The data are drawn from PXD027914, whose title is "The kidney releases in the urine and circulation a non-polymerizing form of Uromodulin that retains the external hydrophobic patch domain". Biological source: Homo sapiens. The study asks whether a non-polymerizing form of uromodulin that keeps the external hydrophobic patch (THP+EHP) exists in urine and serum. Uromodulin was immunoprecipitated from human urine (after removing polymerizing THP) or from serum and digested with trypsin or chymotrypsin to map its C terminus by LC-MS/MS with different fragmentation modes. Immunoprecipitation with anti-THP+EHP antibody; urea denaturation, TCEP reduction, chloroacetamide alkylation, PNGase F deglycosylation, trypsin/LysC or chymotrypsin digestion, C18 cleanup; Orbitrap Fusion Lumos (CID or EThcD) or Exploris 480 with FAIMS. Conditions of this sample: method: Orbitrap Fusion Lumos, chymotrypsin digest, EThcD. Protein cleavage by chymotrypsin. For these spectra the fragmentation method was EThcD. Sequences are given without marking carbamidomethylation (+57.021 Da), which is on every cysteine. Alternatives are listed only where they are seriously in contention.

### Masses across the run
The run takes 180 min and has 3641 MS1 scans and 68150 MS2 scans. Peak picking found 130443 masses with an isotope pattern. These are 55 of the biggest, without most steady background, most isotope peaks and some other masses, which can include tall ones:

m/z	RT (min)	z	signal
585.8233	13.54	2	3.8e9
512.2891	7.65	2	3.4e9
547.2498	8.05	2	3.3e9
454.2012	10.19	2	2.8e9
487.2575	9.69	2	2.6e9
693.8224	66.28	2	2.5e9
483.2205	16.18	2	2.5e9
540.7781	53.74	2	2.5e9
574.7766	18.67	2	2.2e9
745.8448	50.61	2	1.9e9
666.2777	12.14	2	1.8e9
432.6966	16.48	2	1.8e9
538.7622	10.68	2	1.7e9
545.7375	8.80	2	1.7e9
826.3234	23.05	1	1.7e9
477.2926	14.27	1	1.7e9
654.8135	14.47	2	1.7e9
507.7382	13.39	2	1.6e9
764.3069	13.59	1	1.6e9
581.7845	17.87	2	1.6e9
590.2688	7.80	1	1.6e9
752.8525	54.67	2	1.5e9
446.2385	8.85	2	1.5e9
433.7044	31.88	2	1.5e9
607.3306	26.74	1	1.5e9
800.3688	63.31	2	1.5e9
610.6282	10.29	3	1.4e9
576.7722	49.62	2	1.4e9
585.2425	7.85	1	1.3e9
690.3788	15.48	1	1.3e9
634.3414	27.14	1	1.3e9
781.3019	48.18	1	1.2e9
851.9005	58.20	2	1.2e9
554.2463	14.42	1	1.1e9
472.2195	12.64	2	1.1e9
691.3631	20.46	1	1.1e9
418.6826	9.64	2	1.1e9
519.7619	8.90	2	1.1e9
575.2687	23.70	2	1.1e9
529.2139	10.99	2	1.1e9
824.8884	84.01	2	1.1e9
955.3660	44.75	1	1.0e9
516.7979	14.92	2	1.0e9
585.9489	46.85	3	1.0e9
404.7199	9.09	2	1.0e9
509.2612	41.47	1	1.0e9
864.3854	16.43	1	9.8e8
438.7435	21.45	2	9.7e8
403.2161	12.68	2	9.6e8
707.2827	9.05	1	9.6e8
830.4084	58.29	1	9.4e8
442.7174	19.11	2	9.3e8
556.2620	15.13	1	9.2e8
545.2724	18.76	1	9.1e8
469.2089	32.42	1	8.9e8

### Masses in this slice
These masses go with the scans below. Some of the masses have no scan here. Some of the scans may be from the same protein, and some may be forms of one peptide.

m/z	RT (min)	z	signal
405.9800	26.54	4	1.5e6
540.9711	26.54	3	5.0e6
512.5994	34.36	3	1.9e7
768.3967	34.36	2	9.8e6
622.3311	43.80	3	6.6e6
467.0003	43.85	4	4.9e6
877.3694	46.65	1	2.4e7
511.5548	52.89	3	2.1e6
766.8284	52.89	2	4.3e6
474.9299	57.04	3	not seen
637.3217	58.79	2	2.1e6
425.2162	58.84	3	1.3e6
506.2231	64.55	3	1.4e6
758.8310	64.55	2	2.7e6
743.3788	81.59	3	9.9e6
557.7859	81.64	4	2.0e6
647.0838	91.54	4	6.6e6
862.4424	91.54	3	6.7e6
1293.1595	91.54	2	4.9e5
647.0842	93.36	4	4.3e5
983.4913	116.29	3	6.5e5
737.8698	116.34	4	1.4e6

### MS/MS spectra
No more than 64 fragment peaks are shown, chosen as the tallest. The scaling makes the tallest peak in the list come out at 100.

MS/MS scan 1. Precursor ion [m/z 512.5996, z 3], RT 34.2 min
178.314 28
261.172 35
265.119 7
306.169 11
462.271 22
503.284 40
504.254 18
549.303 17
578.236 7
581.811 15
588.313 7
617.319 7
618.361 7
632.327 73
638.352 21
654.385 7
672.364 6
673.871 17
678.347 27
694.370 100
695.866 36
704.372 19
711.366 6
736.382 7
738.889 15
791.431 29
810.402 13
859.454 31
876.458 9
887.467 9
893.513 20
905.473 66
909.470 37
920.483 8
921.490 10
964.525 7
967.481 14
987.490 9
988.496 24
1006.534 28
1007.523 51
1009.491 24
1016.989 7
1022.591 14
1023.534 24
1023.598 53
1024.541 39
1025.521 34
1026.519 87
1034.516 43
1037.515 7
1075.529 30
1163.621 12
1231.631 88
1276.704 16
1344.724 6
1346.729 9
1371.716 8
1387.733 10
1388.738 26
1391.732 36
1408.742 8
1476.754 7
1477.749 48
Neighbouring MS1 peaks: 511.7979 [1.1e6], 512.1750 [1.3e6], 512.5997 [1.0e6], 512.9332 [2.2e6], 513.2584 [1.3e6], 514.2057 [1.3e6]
Sequences that fit:
  EDIKENLESRRF, 99%
From: 3-mercaptopyruvate sulfurtransferase (MPST, P25325)
What each peak is:
178.314 28 n/a
261.172 35 n/a
265.119 7 n/a
306.169 11 z2+
462.271 22 z3+
503.284 40 c4+
504.254 18 n/a
549.303 17 z4+
578.236 7 n/a
581.811 15 z9++
588.313 7 n/a
617.319 7 n/a
618.361 7 n/a
632.327 73 c5+
638.352 21 z10++
654.385 7 n/a
672.364 6 n/a
673.871 17 n/a
678.347 27 z5+
694.370 100 y5+
695.866 36 z11++
704.372 19 n/a
711.366 6 n/a
736.382 7 n/a
738.889 15 n/a
791.431 29 z6+
810.402 13 n/a
859.454 31 c7+
876.458 9 n/a
887.467 9 n/a
893.513 20 n/a
905.473 66 z7+
909.470 37 n/a
920.483 8 n/a
921.490 10 y7+
964.525 7 n/a
967.481 14 n/a
987.490 9 c8-H+
988.496 24 c8+
1006.534 28 n/a
1007.523 51 n/a
1009.491 24 n/a
1016.989 7 n/a
1022.591 14 n/a
1023.534 24 n/a
1023.598 53 n/a
1024.541 39 n/a
1025.521 34 n/a
1026.519 87 n/a
1034.516 43 z8+
1037.515 7 n/a
1075.529 30 c9+
1163.621 12 z9+H+
1231.631 88 c10+
1276.704 16 z10+H+
1344.724 6 n/a
1346.729 9 n/a
1371.716 8 n/a
1387.733 10 c11+
1388.738 26 y11-H2O+
1391.732 36 z11+H+
1408.742 8 n/a
1476.754 7 n/a
1477.749 48 n/a

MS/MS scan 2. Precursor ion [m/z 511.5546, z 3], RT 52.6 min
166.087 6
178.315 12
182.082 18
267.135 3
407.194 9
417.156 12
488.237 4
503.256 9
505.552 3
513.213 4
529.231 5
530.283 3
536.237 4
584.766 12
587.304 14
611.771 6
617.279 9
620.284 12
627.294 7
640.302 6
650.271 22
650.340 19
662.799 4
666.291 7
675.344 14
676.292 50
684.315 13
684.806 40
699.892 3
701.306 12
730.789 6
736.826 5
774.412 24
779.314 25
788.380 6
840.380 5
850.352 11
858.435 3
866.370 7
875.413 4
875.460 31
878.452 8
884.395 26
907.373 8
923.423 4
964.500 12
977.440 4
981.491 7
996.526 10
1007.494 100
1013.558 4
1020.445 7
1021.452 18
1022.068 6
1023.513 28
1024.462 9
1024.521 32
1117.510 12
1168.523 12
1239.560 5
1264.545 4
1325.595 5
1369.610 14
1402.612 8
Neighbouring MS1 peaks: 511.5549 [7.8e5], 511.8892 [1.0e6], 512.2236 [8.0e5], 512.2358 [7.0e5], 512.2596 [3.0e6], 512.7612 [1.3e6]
Sequences that fit:
  DHM[+15.9949]LPGAEHFAEY, 99%
From: 3-mercaptopyruvate sulfurtransferase (MPST, P25325)
What each peak is:
166.087 6 n/a
178.315 12 n/a
182.082 18 y1+
267.135 3 n/a
407.194 9 n/a
417.156 12 c3+
488.237 4 n/a
503.256 9 n/a
505.552 3 precursor-H2O+++
513.213 4 b4+
529.231 5 y4+
530.283 3 n/a
536.237 4 n/a
584.766 12 c10++
587.304 14 n/a
611.771 6 b11++
617.279 9 n/a
620.284 12 c11++
627.294 7 c5+
640.302 6 n/a
650.271 22 z5+
650.340 19 n/a
662.799 4 n/a
666.291 7 y5+
675.344 14 n/a
676.292 50 b12++
684.315 13 c6+
684.806 40 c12++
699.892 3 n/a
701.306 12 z12++
730.789 6 n/a
736.826 5 n/a
774.412 24 n/a
779.314 25 z6+
788.380 6 n/a
840.380 5 n/a
850.352 11 z7+
858.435 3 n/a
866.370 7 y7+
875.413 4 n/a
875.460 31 n/a
878.452 8 n/a
884.395 26 c8+
907.373 8 z8+
923.423 4 n/a
964.500 12 n/a
977.440 4 n/a
981.491 7 n/a
996.526 10 n/a
1007.494 100 n/a
1013.558 4 n/a
1020.445 7 y9+
1021.452 18 c9+
1022.068 6 n/a
1023.513 28 n/a
1024.462 9 n/a
1024.521 32 n/a
1117.510 12 z10+
1168.523 12 c10+
1239.560 5 c11+
1264.545 4 z11+
1325.595 5 n/a
1369.610 14 n/a
1402.612 8 z12+H+
Probably mixed in: GLSETEPGSF (2+, m/z 512.24): y1+ 166.087, y4+ 407.194, b5+ 488.237, y5+ 536.237, b6+ 617.279

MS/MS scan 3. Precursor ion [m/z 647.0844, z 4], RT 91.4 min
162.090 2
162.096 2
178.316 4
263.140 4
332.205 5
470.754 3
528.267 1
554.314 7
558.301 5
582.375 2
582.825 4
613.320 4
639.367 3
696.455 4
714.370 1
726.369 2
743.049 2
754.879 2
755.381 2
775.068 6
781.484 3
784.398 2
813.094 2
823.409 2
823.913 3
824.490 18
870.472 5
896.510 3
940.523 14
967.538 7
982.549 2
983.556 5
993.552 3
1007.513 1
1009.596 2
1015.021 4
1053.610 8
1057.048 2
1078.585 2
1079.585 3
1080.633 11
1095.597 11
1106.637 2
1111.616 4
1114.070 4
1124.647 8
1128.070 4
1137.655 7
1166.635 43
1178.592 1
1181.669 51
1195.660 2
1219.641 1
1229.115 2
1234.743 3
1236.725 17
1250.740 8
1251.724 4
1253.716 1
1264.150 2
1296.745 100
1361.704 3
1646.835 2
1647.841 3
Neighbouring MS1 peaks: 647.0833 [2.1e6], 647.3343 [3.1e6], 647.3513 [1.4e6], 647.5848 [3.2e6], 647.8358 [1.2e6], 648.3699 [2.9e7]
Sequences that fit:
  RGTEPEPRDGIEPGHIPGTVNIPF, 99%
From: 3-mercaptopyruvate sulfurtransferase (MPST, P25325)
What each peak is:
162.090 2 n/a
162.096 2 n/a
178.316 4 n/a
263.140 4 y2+
332.205 5 c3+
470.754 3 c8++
528.267 1 c9++
554.314 7 n/a
558.301 5 c5+
582.375 2 n/a
582.825 4 n/a
613.320 4 c11++
639.367 3 n/a
696.455 4 n/a
714.370 1 n/a
726.369 2 c13++
743.049 2 c21+++
754.879 2 c14++
755.381 2 c14++ 13C
775.068 6 b22+++
781.484 3 n/a
784.398 2 c7+
813.094 2 c23+++
823.409 2 c15++
823.913 3 c15++ 13C
824.490 18 n/a
870.472 5 n/a
896.510 3 n/a
940.523 14 y9-NH3+
967.538 7 n/a
982.549 2 n/a
983.556 5 n/a
993.552 3 n/a
1007.513 1 c19++
1009.596 2 n/a
1015.021 4 z19++
1053.610 8 n/a
1057.048 2 c20++
1078.585 2 z10+
1079.585 3 n/a
1080.633 11 n/a
1095.597 11 n/a
1106.637 2 n/a
1111.616 4 n/a
1114.070 4 c21++
1124.647 8 n/a
1128.070 4 z21++
1137.655 7 n/a
1166.635 43 n/a
1178.592 1 z22++
1181.669 51 n/a
1195.660 2 n/a
1219.641 1 n/a
1229.115 2 n/a
1234.743 3 n/a
1236.725 17 n/a
1250.740 8 n/a
1251.724 4 n/a
1253.716 1 n/a
1264.150 2 n/a
1296.745 100 n/a
1361.704 3 z13+
1646.835 2 z16+
1647.841 3 z16+H+

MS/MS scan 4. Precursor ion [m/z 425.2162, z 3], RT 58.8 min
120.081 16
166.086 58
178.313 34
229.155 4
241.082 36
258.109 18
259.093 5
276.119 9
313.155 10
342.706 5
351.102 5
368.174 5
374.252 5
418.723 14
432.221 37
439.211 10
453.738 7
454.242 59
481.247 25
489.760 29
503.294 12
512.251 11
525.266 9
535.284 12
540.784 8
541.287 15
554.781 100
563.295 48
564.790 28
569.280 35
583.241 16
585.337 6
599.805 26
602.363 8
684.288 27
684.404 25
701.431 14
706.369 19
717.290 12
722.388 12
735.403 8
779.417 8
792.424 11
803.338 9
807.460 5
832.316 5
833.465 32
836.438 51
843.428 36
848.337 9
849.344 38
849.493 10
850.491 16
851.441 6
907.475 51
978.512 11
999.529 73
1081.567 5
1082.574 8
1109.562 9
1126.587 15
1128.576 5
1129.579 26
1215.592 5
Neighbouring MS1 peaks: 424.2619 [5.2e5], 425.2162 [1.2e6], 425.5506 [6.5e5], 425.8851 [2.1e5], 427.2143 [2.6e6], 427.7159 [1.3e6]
Sequences that fit:
  EERHIPGAAFF, 99%
From: 3-mercaptopyruvate sulfurtransferase (MPST, P25325)
What each peak is:
120.081 16 immonium F
166.086 58 y1+
178.313 34 n/a
229.155 4 n/a
241.082 36 b2-H2O+
258.109 18 n/a
259.093 5 b2+
276.119 9 c2+
313.155 10 y2+
342.706 5 n/a
351.102 5 n/a
368.174 5 z3+
374.252 5 n/a
418.723 14 c7++
432.221 37 c3+
439.211 10 z4+
453.738 7 n/a
454.242 59 c8++
481.247 25 b9++
489.760 29 c9++
503.294 12 n/a
512.251 11 y5+
525.266 9 n/a
535.284 12 n/a
540.784 8 n/a
541.287 15 n/a
554.781 100 b10++
563.295 48 c10++
564.790 28 z10++
569.280 35 c4+
583.241 16 n/a
585.337 6 n/a
599.805 26 n/a
602.363 8 n/a
684.288 27 n/a
684.404 25 n/a
701.431 14 n/a
706.369 19 z7+
717.290 12 n/a
722.388 12 y7+
735.403 8 n/a
779.417 8 c6+
792.424 11 n/a
803.338 9 n/a
807.460 5 n/a
832.316 5 n/a
833.465 32 n/a
836.438 51 c7+
843.428 36 z8+
848.337 9 n/a
849.344 38 n/a
849.493 10 n/a
850.491 16 n/a
851.441 6 n/a
907.475 51 c8+
978.512 11 c9+
999.529 73 z9+
1081.567 5 n/a
1082.574 8 n/a
1109.562 9 n/a
1126.587 15 y10-H2O+
1128.576 5 z10+
1129.579 26 z10+H+
1215.592 5 n/a

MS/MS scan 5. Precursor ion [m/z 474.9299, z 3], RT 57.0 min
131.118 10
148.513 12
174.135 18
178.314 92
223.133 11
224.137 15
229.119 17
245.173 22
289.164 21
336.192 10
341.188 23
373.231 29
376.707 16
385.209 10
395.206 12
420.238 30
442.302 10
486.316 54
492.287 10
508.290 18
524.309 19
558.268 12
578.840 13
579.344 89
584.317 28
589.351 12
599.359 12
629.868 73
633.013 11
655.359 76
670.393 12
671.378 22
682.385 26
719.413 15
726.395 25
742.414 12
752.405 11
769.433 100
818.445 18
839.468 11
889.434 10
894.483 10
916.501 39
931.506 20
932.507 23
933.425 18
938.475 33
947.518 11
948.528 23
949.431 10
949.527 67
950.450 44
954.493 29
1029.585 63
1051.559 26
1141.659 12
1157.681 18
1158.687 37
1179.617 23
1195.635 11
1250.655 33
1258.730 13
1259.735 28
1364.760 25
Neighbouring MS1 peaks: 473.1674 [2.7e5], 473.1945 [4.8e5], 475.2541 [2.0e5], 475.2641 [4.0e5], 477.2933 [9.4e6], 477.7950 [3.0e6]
Sequences that fit:
  RAQLDPAFIKTY, 99%
From: 3-mercaptopyruvate sulfurtransferase (MPST, P25325)
What each peak is:
131.118 10 n/a
148.513 12 n/a
174.135 18 c1+
178.314 92 n/a
223.133 11 n/a
224.137 15 n/a
229.119 17 internal LD
245.173 22 c2+
289.164 21 n/a
336.192 10 y5++
341.188 23 b6++
373.231 29 c3+
376.707 16 b7++
385.209 10 n/a
395.206 12 z3+
420.238 30 y7++
442.302 10 n/a
486.316 54 c4+
492.287 10 n/a
508.290 18 z4+
524.309 19 y4+
558.268 12 n/a
578.840 13 n/a
579.344 89 c10++
584.317 28 b5+
589.351 12 n/a
599.359 12 n/a
629.868 73 c11++
633.013 11 n/a
655.359 76 z5+
670.393 12 n/a
671.378 22 y5+
682.385 26 n/a
719.413 15 n/a
726.395 25 z6+
742.414 12 y6+
752.405 11 b7+
769.433 100 c7+
818.445 18 n/a
839.468 11 y7+
889.434 10 n/a
894.483 10 n/a
916.501 39 c8+
931.506 20 n/a
932.507 23 n/a
933.425 18 n/a
938.475 33 z8+
947.518 11 n/a
948.528 23 n/a
949.431 10 n/a
949.527 67 n/a
950.450 44 n/a
954.493 29 y8+
1029.585 63 c9+
1051.559 26 z9+
1141.659 12 n/a
1157.681 18 c10+
1158.687 37 n/a
1179.617 23 z10+
1195.635 11 y10+
1250.655 33 z11+
1258.730 13 c11+
1259.735 28 n/a
1364.760 25 n/a

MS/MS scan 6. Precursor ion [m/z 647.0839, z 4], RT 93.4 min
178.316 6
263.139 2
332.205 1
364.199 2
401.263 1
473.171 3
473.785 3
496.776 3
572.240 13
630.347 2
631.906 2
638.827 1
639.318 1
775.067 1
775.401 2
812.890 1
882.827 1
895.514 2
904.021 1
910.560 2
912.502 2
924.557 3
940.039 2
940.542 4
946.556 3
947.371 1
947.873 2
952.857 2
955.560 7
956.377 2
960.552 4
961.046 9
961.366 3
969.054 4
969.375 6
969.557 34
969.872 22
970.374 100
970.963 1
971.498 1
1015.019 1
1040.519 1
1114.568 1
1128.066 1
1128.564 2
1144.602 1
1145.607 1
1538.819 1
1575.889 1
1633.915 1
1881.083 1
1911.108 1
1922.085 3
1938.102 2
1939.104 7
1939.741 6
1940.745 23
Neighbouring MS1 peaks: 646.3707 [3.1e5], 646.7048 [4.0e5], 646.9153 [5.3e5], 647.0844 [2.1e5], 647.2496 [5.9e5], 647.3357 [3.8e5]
The same precursor as scan 3, but 2 min later. The peaks in common include scan 3's b22+++, c3+, y2+, z19++ and z21++.
Sequences that fit:
  RGTEPEPRDGIEPGHIPGTVNIPF, 60%
From: 3-mercaptopyruvate sulfurtransferase (MPST, P25325), if the peptide is right
What each peak is:
178.316 6 n/a
263.139 2 y2+
332.205 1 c3+
364.199 2 n/a
401.263 1 n/a
473.171 3 n/a
473.785 3 n/a
496.776 3 n/a
572.240 13 n/a
630.347 2 n/a
631.906 2 n/a
638.827 1 n/a
639.318 1 n/a
775.067 1 b22+++
775.401 2 b22+++ 13C
812.890 1 n/a
882.827 1 n/a
895.514 2 n/a
904.021 1 n/a
910.560 2 n/a
912.502 2 n/a
924.557 3 n/a
940.039 2 n/a
940.542 4 n/a
946.556 3 n/a
947.371 1 n/a
947.873 2 n/a
952.857 2 n/a
955.560 7 n/a
956.377 2 n/a
960.552 4 n/a
961.046 9 n/a
961.366 3 n/a
969.054 4 n/a
969.375 6 n/a
969.557 34 n/a
969.872 22 n/a
970.374 100 n/a
970.963 1 n/a
971.498 1 n/a
1015.019 1 z19++
1040.519 1 n/a
1114.568 1 n/a
1128.066 1 z21++
1128.564 2 z21++ 13C
1144.602 1 n/a
1145.607 1 n/a
1538.819 1 n/a
1575.889 1 n/a
1633.915 1 n/a
1881.083 1 n/a
1911.108 1 n/a
1922.085 3 n/a
1938.102 2 n/a
1939.104 7 n/a
1939.741 6 n/a
1940.745 23 n/a

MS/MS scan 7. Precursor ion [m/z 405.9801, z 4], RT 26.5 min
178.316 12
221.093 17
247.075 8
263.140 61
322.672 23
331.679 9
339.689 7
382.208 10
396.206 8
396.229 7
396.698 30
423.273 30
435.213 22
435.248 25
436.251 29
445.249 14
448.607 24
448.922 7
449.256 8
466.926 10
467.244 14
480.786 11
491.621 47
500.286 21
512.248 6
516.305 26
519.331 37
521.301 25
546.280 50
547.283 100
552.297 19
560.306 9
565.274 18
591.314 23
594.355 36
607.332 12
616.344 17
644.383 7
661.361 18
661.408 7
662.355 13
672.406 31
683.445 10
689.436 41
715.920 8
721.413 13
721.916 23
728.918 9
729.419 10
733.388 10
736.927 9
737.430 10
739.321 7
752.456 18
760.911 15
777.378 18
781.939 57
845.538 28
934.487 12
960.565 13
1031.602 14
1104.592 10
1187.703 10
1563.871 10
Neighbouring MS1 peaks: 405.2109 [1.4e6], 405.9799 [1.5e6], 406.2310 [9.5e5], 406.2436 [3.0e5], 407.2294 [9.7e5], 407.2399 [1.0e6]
Sequences that fit:
  YLPKLGRDARREF, 99%
From: 3-mercaptopyruvate sulfurtransferase (MPST, P25325)
What each peak is:
178.316 12 n/a
221.093 17 n/a
247.075 8 n/a
263.140 61 n/a
322.672 23 n/a
331.679 9 z5++
339.689 7 y5++
382.208 10 n/a
396.206 8 n/a
396.229 7 n/a
396.698 30 n/a
423.273 30 c7++
435.213 22 z3+
435.248 25 n/a
436.251 29 n/a
445.249 14 n/a
448.607 24 c11+++
448.922 7 y11+++
449.256 8 y11+++ 13C
466.926 10 n/a
467.244 14 z7++
480.786 11 c8++
491.621 47 c12+++
500.286 21 n/a
512.248 6 n/a
516.305 26 c9++
519.331 37 c4+
521.301 25 n/a
546.280 50 n/a
547.283 100 n/a
552.297 19 z9++
560.306 9 y9++
565.274 18 n/a
591.314 23 z4+
594.355 36 c10++
607.332 12 y4+
616.344 17 z10++
644.383 7 n/a
661.361 18 n/a
661.408 7 n/a
662.355 13 z5+
672.406 31 b6+
683.445 10 n/a
689.436 41 c6+
715.920 8 n/a
721.413 13 z12++
721.916 23 n/a
728.918 9 n/a
729.419 10 y12++
733.388 10 n/a
736.927 9 c12++
737.430 10 c12++ 13C
739.321 7 n/a
752.456 18 n/a
760.911 15 n/a
777.378 18 z6+
781.939 57 n/a
845.538 28 c7+
934.487 12 z7+H+
960.565 13 c8+
1031.602 14 c9+
1104.592 10 z9+H+
1187.703 10 c10+
1563.871 10 n/a

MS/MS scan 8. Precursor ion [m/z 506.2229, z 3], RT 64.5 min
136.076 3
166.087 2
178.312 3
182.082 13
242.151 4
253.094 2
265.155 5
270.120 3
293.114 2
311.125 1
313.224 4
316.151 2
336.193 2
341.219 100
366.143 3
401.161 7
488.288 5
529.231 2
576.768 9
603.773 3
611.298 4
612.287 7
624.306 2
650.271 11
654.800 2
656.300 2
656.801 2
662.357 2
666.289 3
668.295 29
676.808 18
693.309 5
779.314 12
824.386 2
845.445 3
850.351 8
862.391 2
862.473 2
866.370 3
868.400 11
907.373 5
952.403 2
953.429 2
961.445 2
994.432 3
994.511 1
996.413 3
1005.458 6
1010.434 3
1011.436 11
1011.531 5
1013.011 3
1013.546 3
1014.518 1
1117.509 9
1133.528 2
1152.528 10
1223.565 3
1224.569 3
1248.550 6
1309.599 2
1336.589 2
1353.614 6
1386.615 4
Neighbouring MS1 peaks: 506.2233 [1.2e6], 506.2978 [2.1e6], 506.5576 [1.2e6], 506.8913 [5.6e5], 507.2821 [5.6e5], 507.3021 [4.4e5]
Against scan 2, the neutral mass is about 16.00 Da lighter. The peaks in common include that scan's y4+, y5+, y7+, z5+, z6+, z7+, z8+ and z10+. Shifted by that mass, divided by the ion's charge: scan 2's b11++ to 603.773, b12++ to 668.295, c3+ to 401.161, c5+ to 611.298, c8+ to 868.400.
Sequences that fit:
  DHMLPGAEHFAEY, 99%
From: 3-mercaptopyruvate sulfurtransferase (MPST, P25325)
What each peak is:
136.076 3 immonium Y
166.087 2 n/a
178.312 3 n/a
182.082 13 y1+
242.151 4 n/a
253.094 2 b2+
265.155 5 n/a
270.120 3 c2+
293.114 2 y2-H2O+
311.125 1 y2+
313.224 4 n/a
316.151 2 n/a
336.193 2 n/a
341.219 100 n/a
366.143 3 z3+
401.161 7 c3+
488.288 5 n/a
529.231 2 y4+
576.768 9 c10++
603.773 3 b11++
611.298 4 c5+
612.287 7 c11++
624.306 2 n/a
650.271 11 z5+
654.800 2 n/a
656.300 2 n/a
656.801 2 n/a
662.357 2 n/a
666.289 3 y5+
668.295 29 b12++
676.808 18 c12++
693.309 5 z12++
779.314 12 z6+
824.386 2 n/a
845.445 3 n/a
850.351 8 z7+
862.391 2 n/a
862.473 2 n/a
866.370 3 y7+
868.400 11 c8+
907.373 5 z8+
952.403 2 n/a
953.429 2 n/a
961.445 2 n/a
994.432 3 n/a
994.511 1 n/a
996.413 3 n/a
1005.458 6 c9+
1010.434 3 n/a
1011.436 11 n/a
1011.531 5 n/a
1013.011 3 n/a
1013.546 3 n/a
1014.518 1 n/a
1117.509 9 z10+
1133.528 2 y10+
1152.528 10 c10+
1223.565 3 c11+
1224.569 3 c11+ 13C
1248.550 6 z11+
1309.599 2 n/a
1336.589 2 n/a
1353.614 6 n/a
1386.615 4 z12+H+

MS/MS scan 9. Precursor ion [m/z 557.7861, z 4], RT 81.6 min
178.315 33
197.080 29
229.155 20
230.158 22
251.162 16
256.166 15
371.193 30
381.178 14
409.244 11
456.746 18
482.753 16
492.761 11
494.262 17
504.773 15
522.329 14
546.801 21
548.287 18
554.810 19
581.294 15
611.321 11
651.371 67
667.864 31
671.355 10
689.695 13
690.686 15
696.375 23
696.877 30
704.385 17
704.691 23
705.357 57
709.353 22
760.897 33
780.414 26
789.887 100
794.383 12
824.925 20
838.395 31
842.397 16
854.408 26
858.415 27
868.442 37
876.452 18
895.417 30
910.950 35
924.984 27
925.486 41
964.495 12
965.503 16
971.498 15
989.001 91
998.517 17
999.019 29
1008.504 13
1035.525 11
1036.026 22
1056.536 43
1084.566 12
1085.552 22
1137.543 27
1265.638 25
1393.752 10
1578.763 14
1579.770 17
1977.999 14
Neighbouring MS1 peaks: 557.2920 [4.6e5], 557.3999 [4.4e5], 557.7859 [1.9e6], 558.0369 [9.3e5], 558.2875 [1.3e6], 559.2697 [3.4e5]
Sequences that fit:
  TDFLSQEGLEKSPEEIRHL, 99%
From: 3-mercaptopyruvate sulfurtransferase (MPST, P25325)
What each peak is:
178.315 33 n/a
197.080 29 n/a
229.155 20 n/a
230.158 22 n/a
251.162 16 n/a
256.166 15 n/a
371.193 30 n/a
381.178 14 c3+
409.244 11 z3+
456.746 18 n/a
482.753 16 z8++
492.761 11 n/a
494.262 17 c4+
504.773 15 n/a
522.329 14 z4+
546.801 21 z9++
548.287 18 n/a
554.810 19 y9++
581.294 15 c5+
611.321 11 z10++
651.371 67 z5+
667.864 31 z11++
671.355 10 y17+++
689.695 13 n/a
690.686 15 n/a
696.375 23 z12++
696.877 30 z12++ 13C
704.385 17 y12++
704.691 23 n/a
705.357 57 c18+++
709.353 22 c6+
760.897 33 z13++
780.414 26 z6+
789.887 100 c14++
794.383 12 n/a
824.925 20 z14++
838.395 31 c7+
842.397 16 n/a
854.408 26 c15++
858.415 27 n/a
868.442 37 z15++
876.452 18 y15++
895.417 30 c8+
910.950 35 c16++
924.984 27 z16++
925.486 41 z16++ 13C
964.495 12 z8+
965.503 16 z8+H+
971.498 15 n/a
989.001 91 c17++
998.517 17 z17++
999.019 29 z17++ 13C
1008.504 13 c9+
1035.525 11 n/a
1036.026 22 n/a
1056.536 43 n/a
1084.566 12 n/a
1085.552 22 n/a
1137.543 27 c10+
1265.638 25 c11+
1393.752 10 n/a
1578.763 14 c14+
1579.770 17 c14+ 13C
1977.999 14 n/a

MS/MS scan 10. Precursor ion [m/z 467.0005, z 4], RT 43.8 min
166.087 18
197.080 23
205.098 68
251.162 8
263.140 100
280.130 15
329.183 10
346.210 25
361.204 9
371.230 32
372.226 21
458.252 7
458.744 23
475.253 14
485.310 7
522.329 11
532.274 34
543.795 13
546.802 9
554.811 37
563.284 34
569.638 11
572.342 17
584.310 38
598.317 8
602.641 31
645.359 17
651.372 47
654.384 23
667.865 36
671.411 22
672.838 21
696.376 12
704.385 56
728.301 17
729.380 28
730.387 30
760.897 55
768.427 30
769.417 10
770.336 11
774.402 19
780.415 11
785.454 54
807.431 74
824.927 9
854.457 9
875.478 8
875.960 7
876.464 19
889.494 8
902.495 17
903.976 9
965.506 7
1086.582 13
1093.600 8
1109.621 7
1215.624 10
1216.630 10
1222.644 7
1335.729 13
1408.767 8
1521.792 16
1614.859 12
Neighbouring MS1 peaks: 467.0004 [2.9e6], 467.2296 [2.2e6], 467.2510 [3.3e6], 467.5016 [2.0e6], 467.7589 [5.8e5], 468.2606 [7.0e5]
Compared with scan 9, this peptide measures about 363.14 Da lighter. The peaks in common include scan 9's z4+, z5+, z6+, z9++, z11++, z12++, z13++ and z14++. Shifted by that mass: scan 9's c6+ to 346.210 (c3+ here), c7+ to 475.253 (c4+ here), c8+ to 532.274 (c5+ here), c9+ to 645.359 (c6+ here), c10+ to 774.402 (c7+ here).
Sequences that fit:
  LSQEGLEKSPEEIRHL, 99%
From: 3-mercaptopyruvate sulfurtransferase (MPST, P25325)
What each peak is:
166.087 18 n/a
197.080 23 n/a
205.098 68 n/a
251.162 8 n/a
263.140 100 n/a
280.130 15 n/a
329.183 10 b3+
346.210 25 c3+
361.204 9 n/a
371.230 32 internal LEK
372.226 21 n/a
458.252 7 n/a
458.744 23 n/a
475.253 14 c4+
485.310 7 n/a
522.329 11 z4+
532.274 34 c5+
543.795 13 c10++
546.802 9 z9++
554.811 37 y9++
563.284 34 n/a
569.638 11 n/a
572.342 17 n/a
584.310 38 c15+++
598.317 8 n/a
602.641 31 n/a
645.359 17 c6+
651.372 47 z5+
654.384 23 n/a
667.865 36 z11++
671.411 22 n/a
672.838 21 c12++
696.376 12 z12++
704.385 56 y12++
728.301 17 n/a
729.380 28 c13++
730.387 30 n/a
760.897 55 z13++
768.427 30 n/a
769.417 10 n/a
770.336 11 n/a
774.402 19 c7+
780.415 11 z6+
785.454 54 n/a
807.431 74 c14++
824.927 9 z14++
854.457 9 n/a
875.478 8 y7-H2O+
875.960 7 c15++
876.464 19 n/a
889.494 8 n/a
902.495 17 c8+
903.976 9 n/a
965.506 7 z8+H+
1086.582 13 c10+
1093.600 8 z9+H+
1109.621 7 n/a
1215.624 10 c11+
1216.630 10 c11+ 13C
1222.644 7 z10+H+
1335.729 13 z11+H+
1408.767 8 n/a
1521.792 16 z13+H+
1614.859 12 n/a

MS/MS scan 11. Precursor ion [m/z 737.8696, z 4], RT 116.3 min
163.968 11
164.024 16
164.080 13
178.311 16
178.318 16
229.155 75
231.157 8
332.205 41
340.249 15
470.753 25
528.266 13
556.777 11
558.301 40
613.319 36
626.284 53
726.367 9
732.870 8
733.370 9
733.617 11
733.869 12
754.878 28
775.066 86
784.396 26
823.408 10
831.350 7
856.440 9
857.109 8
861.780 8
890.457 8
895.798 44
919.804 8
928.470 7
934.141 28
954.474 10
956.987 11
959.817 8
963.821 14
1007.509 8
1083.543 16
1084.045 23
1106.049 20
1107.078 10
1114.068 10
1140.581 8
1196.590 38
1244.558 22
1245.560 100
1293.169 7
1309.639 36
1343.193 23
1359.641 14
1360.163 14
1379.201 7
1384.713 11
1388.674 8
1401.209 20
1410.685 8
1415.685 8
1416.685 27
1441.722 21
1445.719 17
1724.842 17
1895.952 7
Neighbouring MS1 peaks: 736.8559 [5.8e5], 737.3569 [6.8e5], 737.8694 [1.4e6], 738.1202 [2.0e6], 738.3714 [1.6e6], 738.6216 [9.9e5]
Relative to scan 3, the neutral mass is about 363.14 Da heavier. The peaks in common include that scan's c8++, c9++, c11++, c13++, c14++, c15++, c19++ and c21++. Shifted by that mass, divided by the ion's charge: that scan's c23+++ to 934.141 (c26+++ here), y2+ to 626.284 (y5+ here), z10+ to 1441.722 (z13+ here), z13+ to 1724.842 (z16+ here), z19++ to 1196.590 (z22++ here).
Sequences that fit:
  RGTEPEPRDGIEPGHIPGTVNIPFTDF, 99%
From: 3-mercaptopyruvate sulfurtransferase (MPST, P25325)
What each peak is:
163.968 11 n/a
164.024 16 n/a
164.080 13 n/a
178.311 16 n/a
178.318 16 n/a
229.155 75 n/a
231.157 8 c2+
332.205 41 c3+
340.249 15 n/a
470.753 25 c8++
528.266 13 c9++
556.777 11 c10++
558.301 40 c5+
613.319 36 c11++
626.284 53 y5+
726.367 9 c13++
732.870 8 n/a
733.370 9 precursor-H2O++++
733.617 11 precursor-NH3++++
733.869 12 precursor-NH3++++ 13C
754.878 28 c14++
775.066 86 b22+++
784.396 26 c7+
823.408 10 c15++
831.350 7 n/a
856.440 9 b24+++
857.109 8 n/a
861.780 8 n/a
890.457 8 n/a
895.798 44 c25+++
919.804 8 n/a
928.470 7 c17++
934.141 28 c26+++
954.474 10 n/a
956.987 11 c18++
959.817 8 n/a
963.821 14 n/a
1007.509 8 c19++
1083.543 16 z20++
1084.045 23 z20++ 13C
1106.049 20 n/a
1107.078 10 n/a
1114.068 10 c21++
1140.581 8 n/a
1196.590 38 z22++
1244.558 22 n/a
1245.560 100 n/a
1293.169 7 n/a
1309.639 36 z24++
1343.193 23 c25++
1359.641 14 n/a
1360.163 14 z25++
1379.201 7 n/a
1384.713 11 n/a
1388.674 8 z26++
1401.209 20 n/a
1410.685 8 n/a
1415.685 8 n/a
1416.685 27 b13-H2O+
1441.722 21 z13+
1445.719 17 n/a
1724.842 17 z16+
1895.952 7 b18+

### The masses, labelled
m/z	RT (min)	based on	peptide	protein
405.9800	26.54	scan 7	YLPKLGRDARREF	MPST
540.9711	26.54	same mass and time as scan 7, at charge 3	YLPKLGRDARREF	MPST
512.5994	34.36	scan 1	EDIKENLESRRF	MPST
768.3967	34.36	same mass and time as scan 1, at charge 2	EDIKENLESRRF	MPST
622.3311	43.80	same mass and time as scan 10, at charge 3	LSQEGLEKSPEEIRHL	MPST
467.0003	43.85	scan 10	LSQEGLEKSPEEIRHL	MPST
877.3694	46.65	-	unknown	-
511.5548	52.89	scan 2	DHM[+15.9949]LPGAEHFAEY	MPST
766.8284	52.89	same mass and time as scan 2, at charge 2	DHM[+15.9949]LPGAEHFAEY	MPST
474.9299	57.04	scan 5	RAQLDPAFIKTY	MPST
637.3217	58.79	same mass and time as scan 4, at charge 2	EERHIPGAAFF	MPST
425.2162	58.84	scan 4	EERHIPGAAFF	MPST
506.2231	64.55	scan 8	DHMLPGAEHFAEY	MPST
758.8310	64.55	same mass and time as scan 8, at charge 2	DHMLPGAEHFAEY	MPST
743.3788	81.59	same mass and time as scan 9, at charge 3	TDFLSQEGLEKSPEEIRHL	MPST
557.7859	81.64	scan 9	TDFLSQEGLEKSPEEIRHL	MPST
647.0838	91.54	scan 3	RGTEPEPRDGIEPGHIPGTVNIPF	MPST
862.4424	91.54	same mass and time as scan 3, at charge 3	RGTEPEPRDGIEPGHIPGTVNIPF	MPST
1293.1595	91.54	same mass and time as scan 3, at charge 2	RGTEPEPRDGIEPGHIPGTVNIPF	MPST
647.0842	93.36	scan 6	RGTEPEPRDGIEPGHIPGTVNIPF (uncertain)	MPST, if the peptide is right
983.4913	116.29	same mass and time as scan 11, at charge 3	RGTEPEPRDGIEPGHIPGTVNIPFTDF	MPST
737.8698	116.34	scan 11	RGTEPEPRDGIEPGHIPGTVNIPFTDF	MPST

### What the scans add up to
- Scans 1, 2, 3, 4, 5, 7, 8, 9, 10 and 11: 9 peptides of 3-mercaptopyruvate sulfurtransferase (MPST, P25325). These scans cover residues 37-60, 73-85, 155-178 and 190-232 of its 297 residues. Scan 6 may belong here too.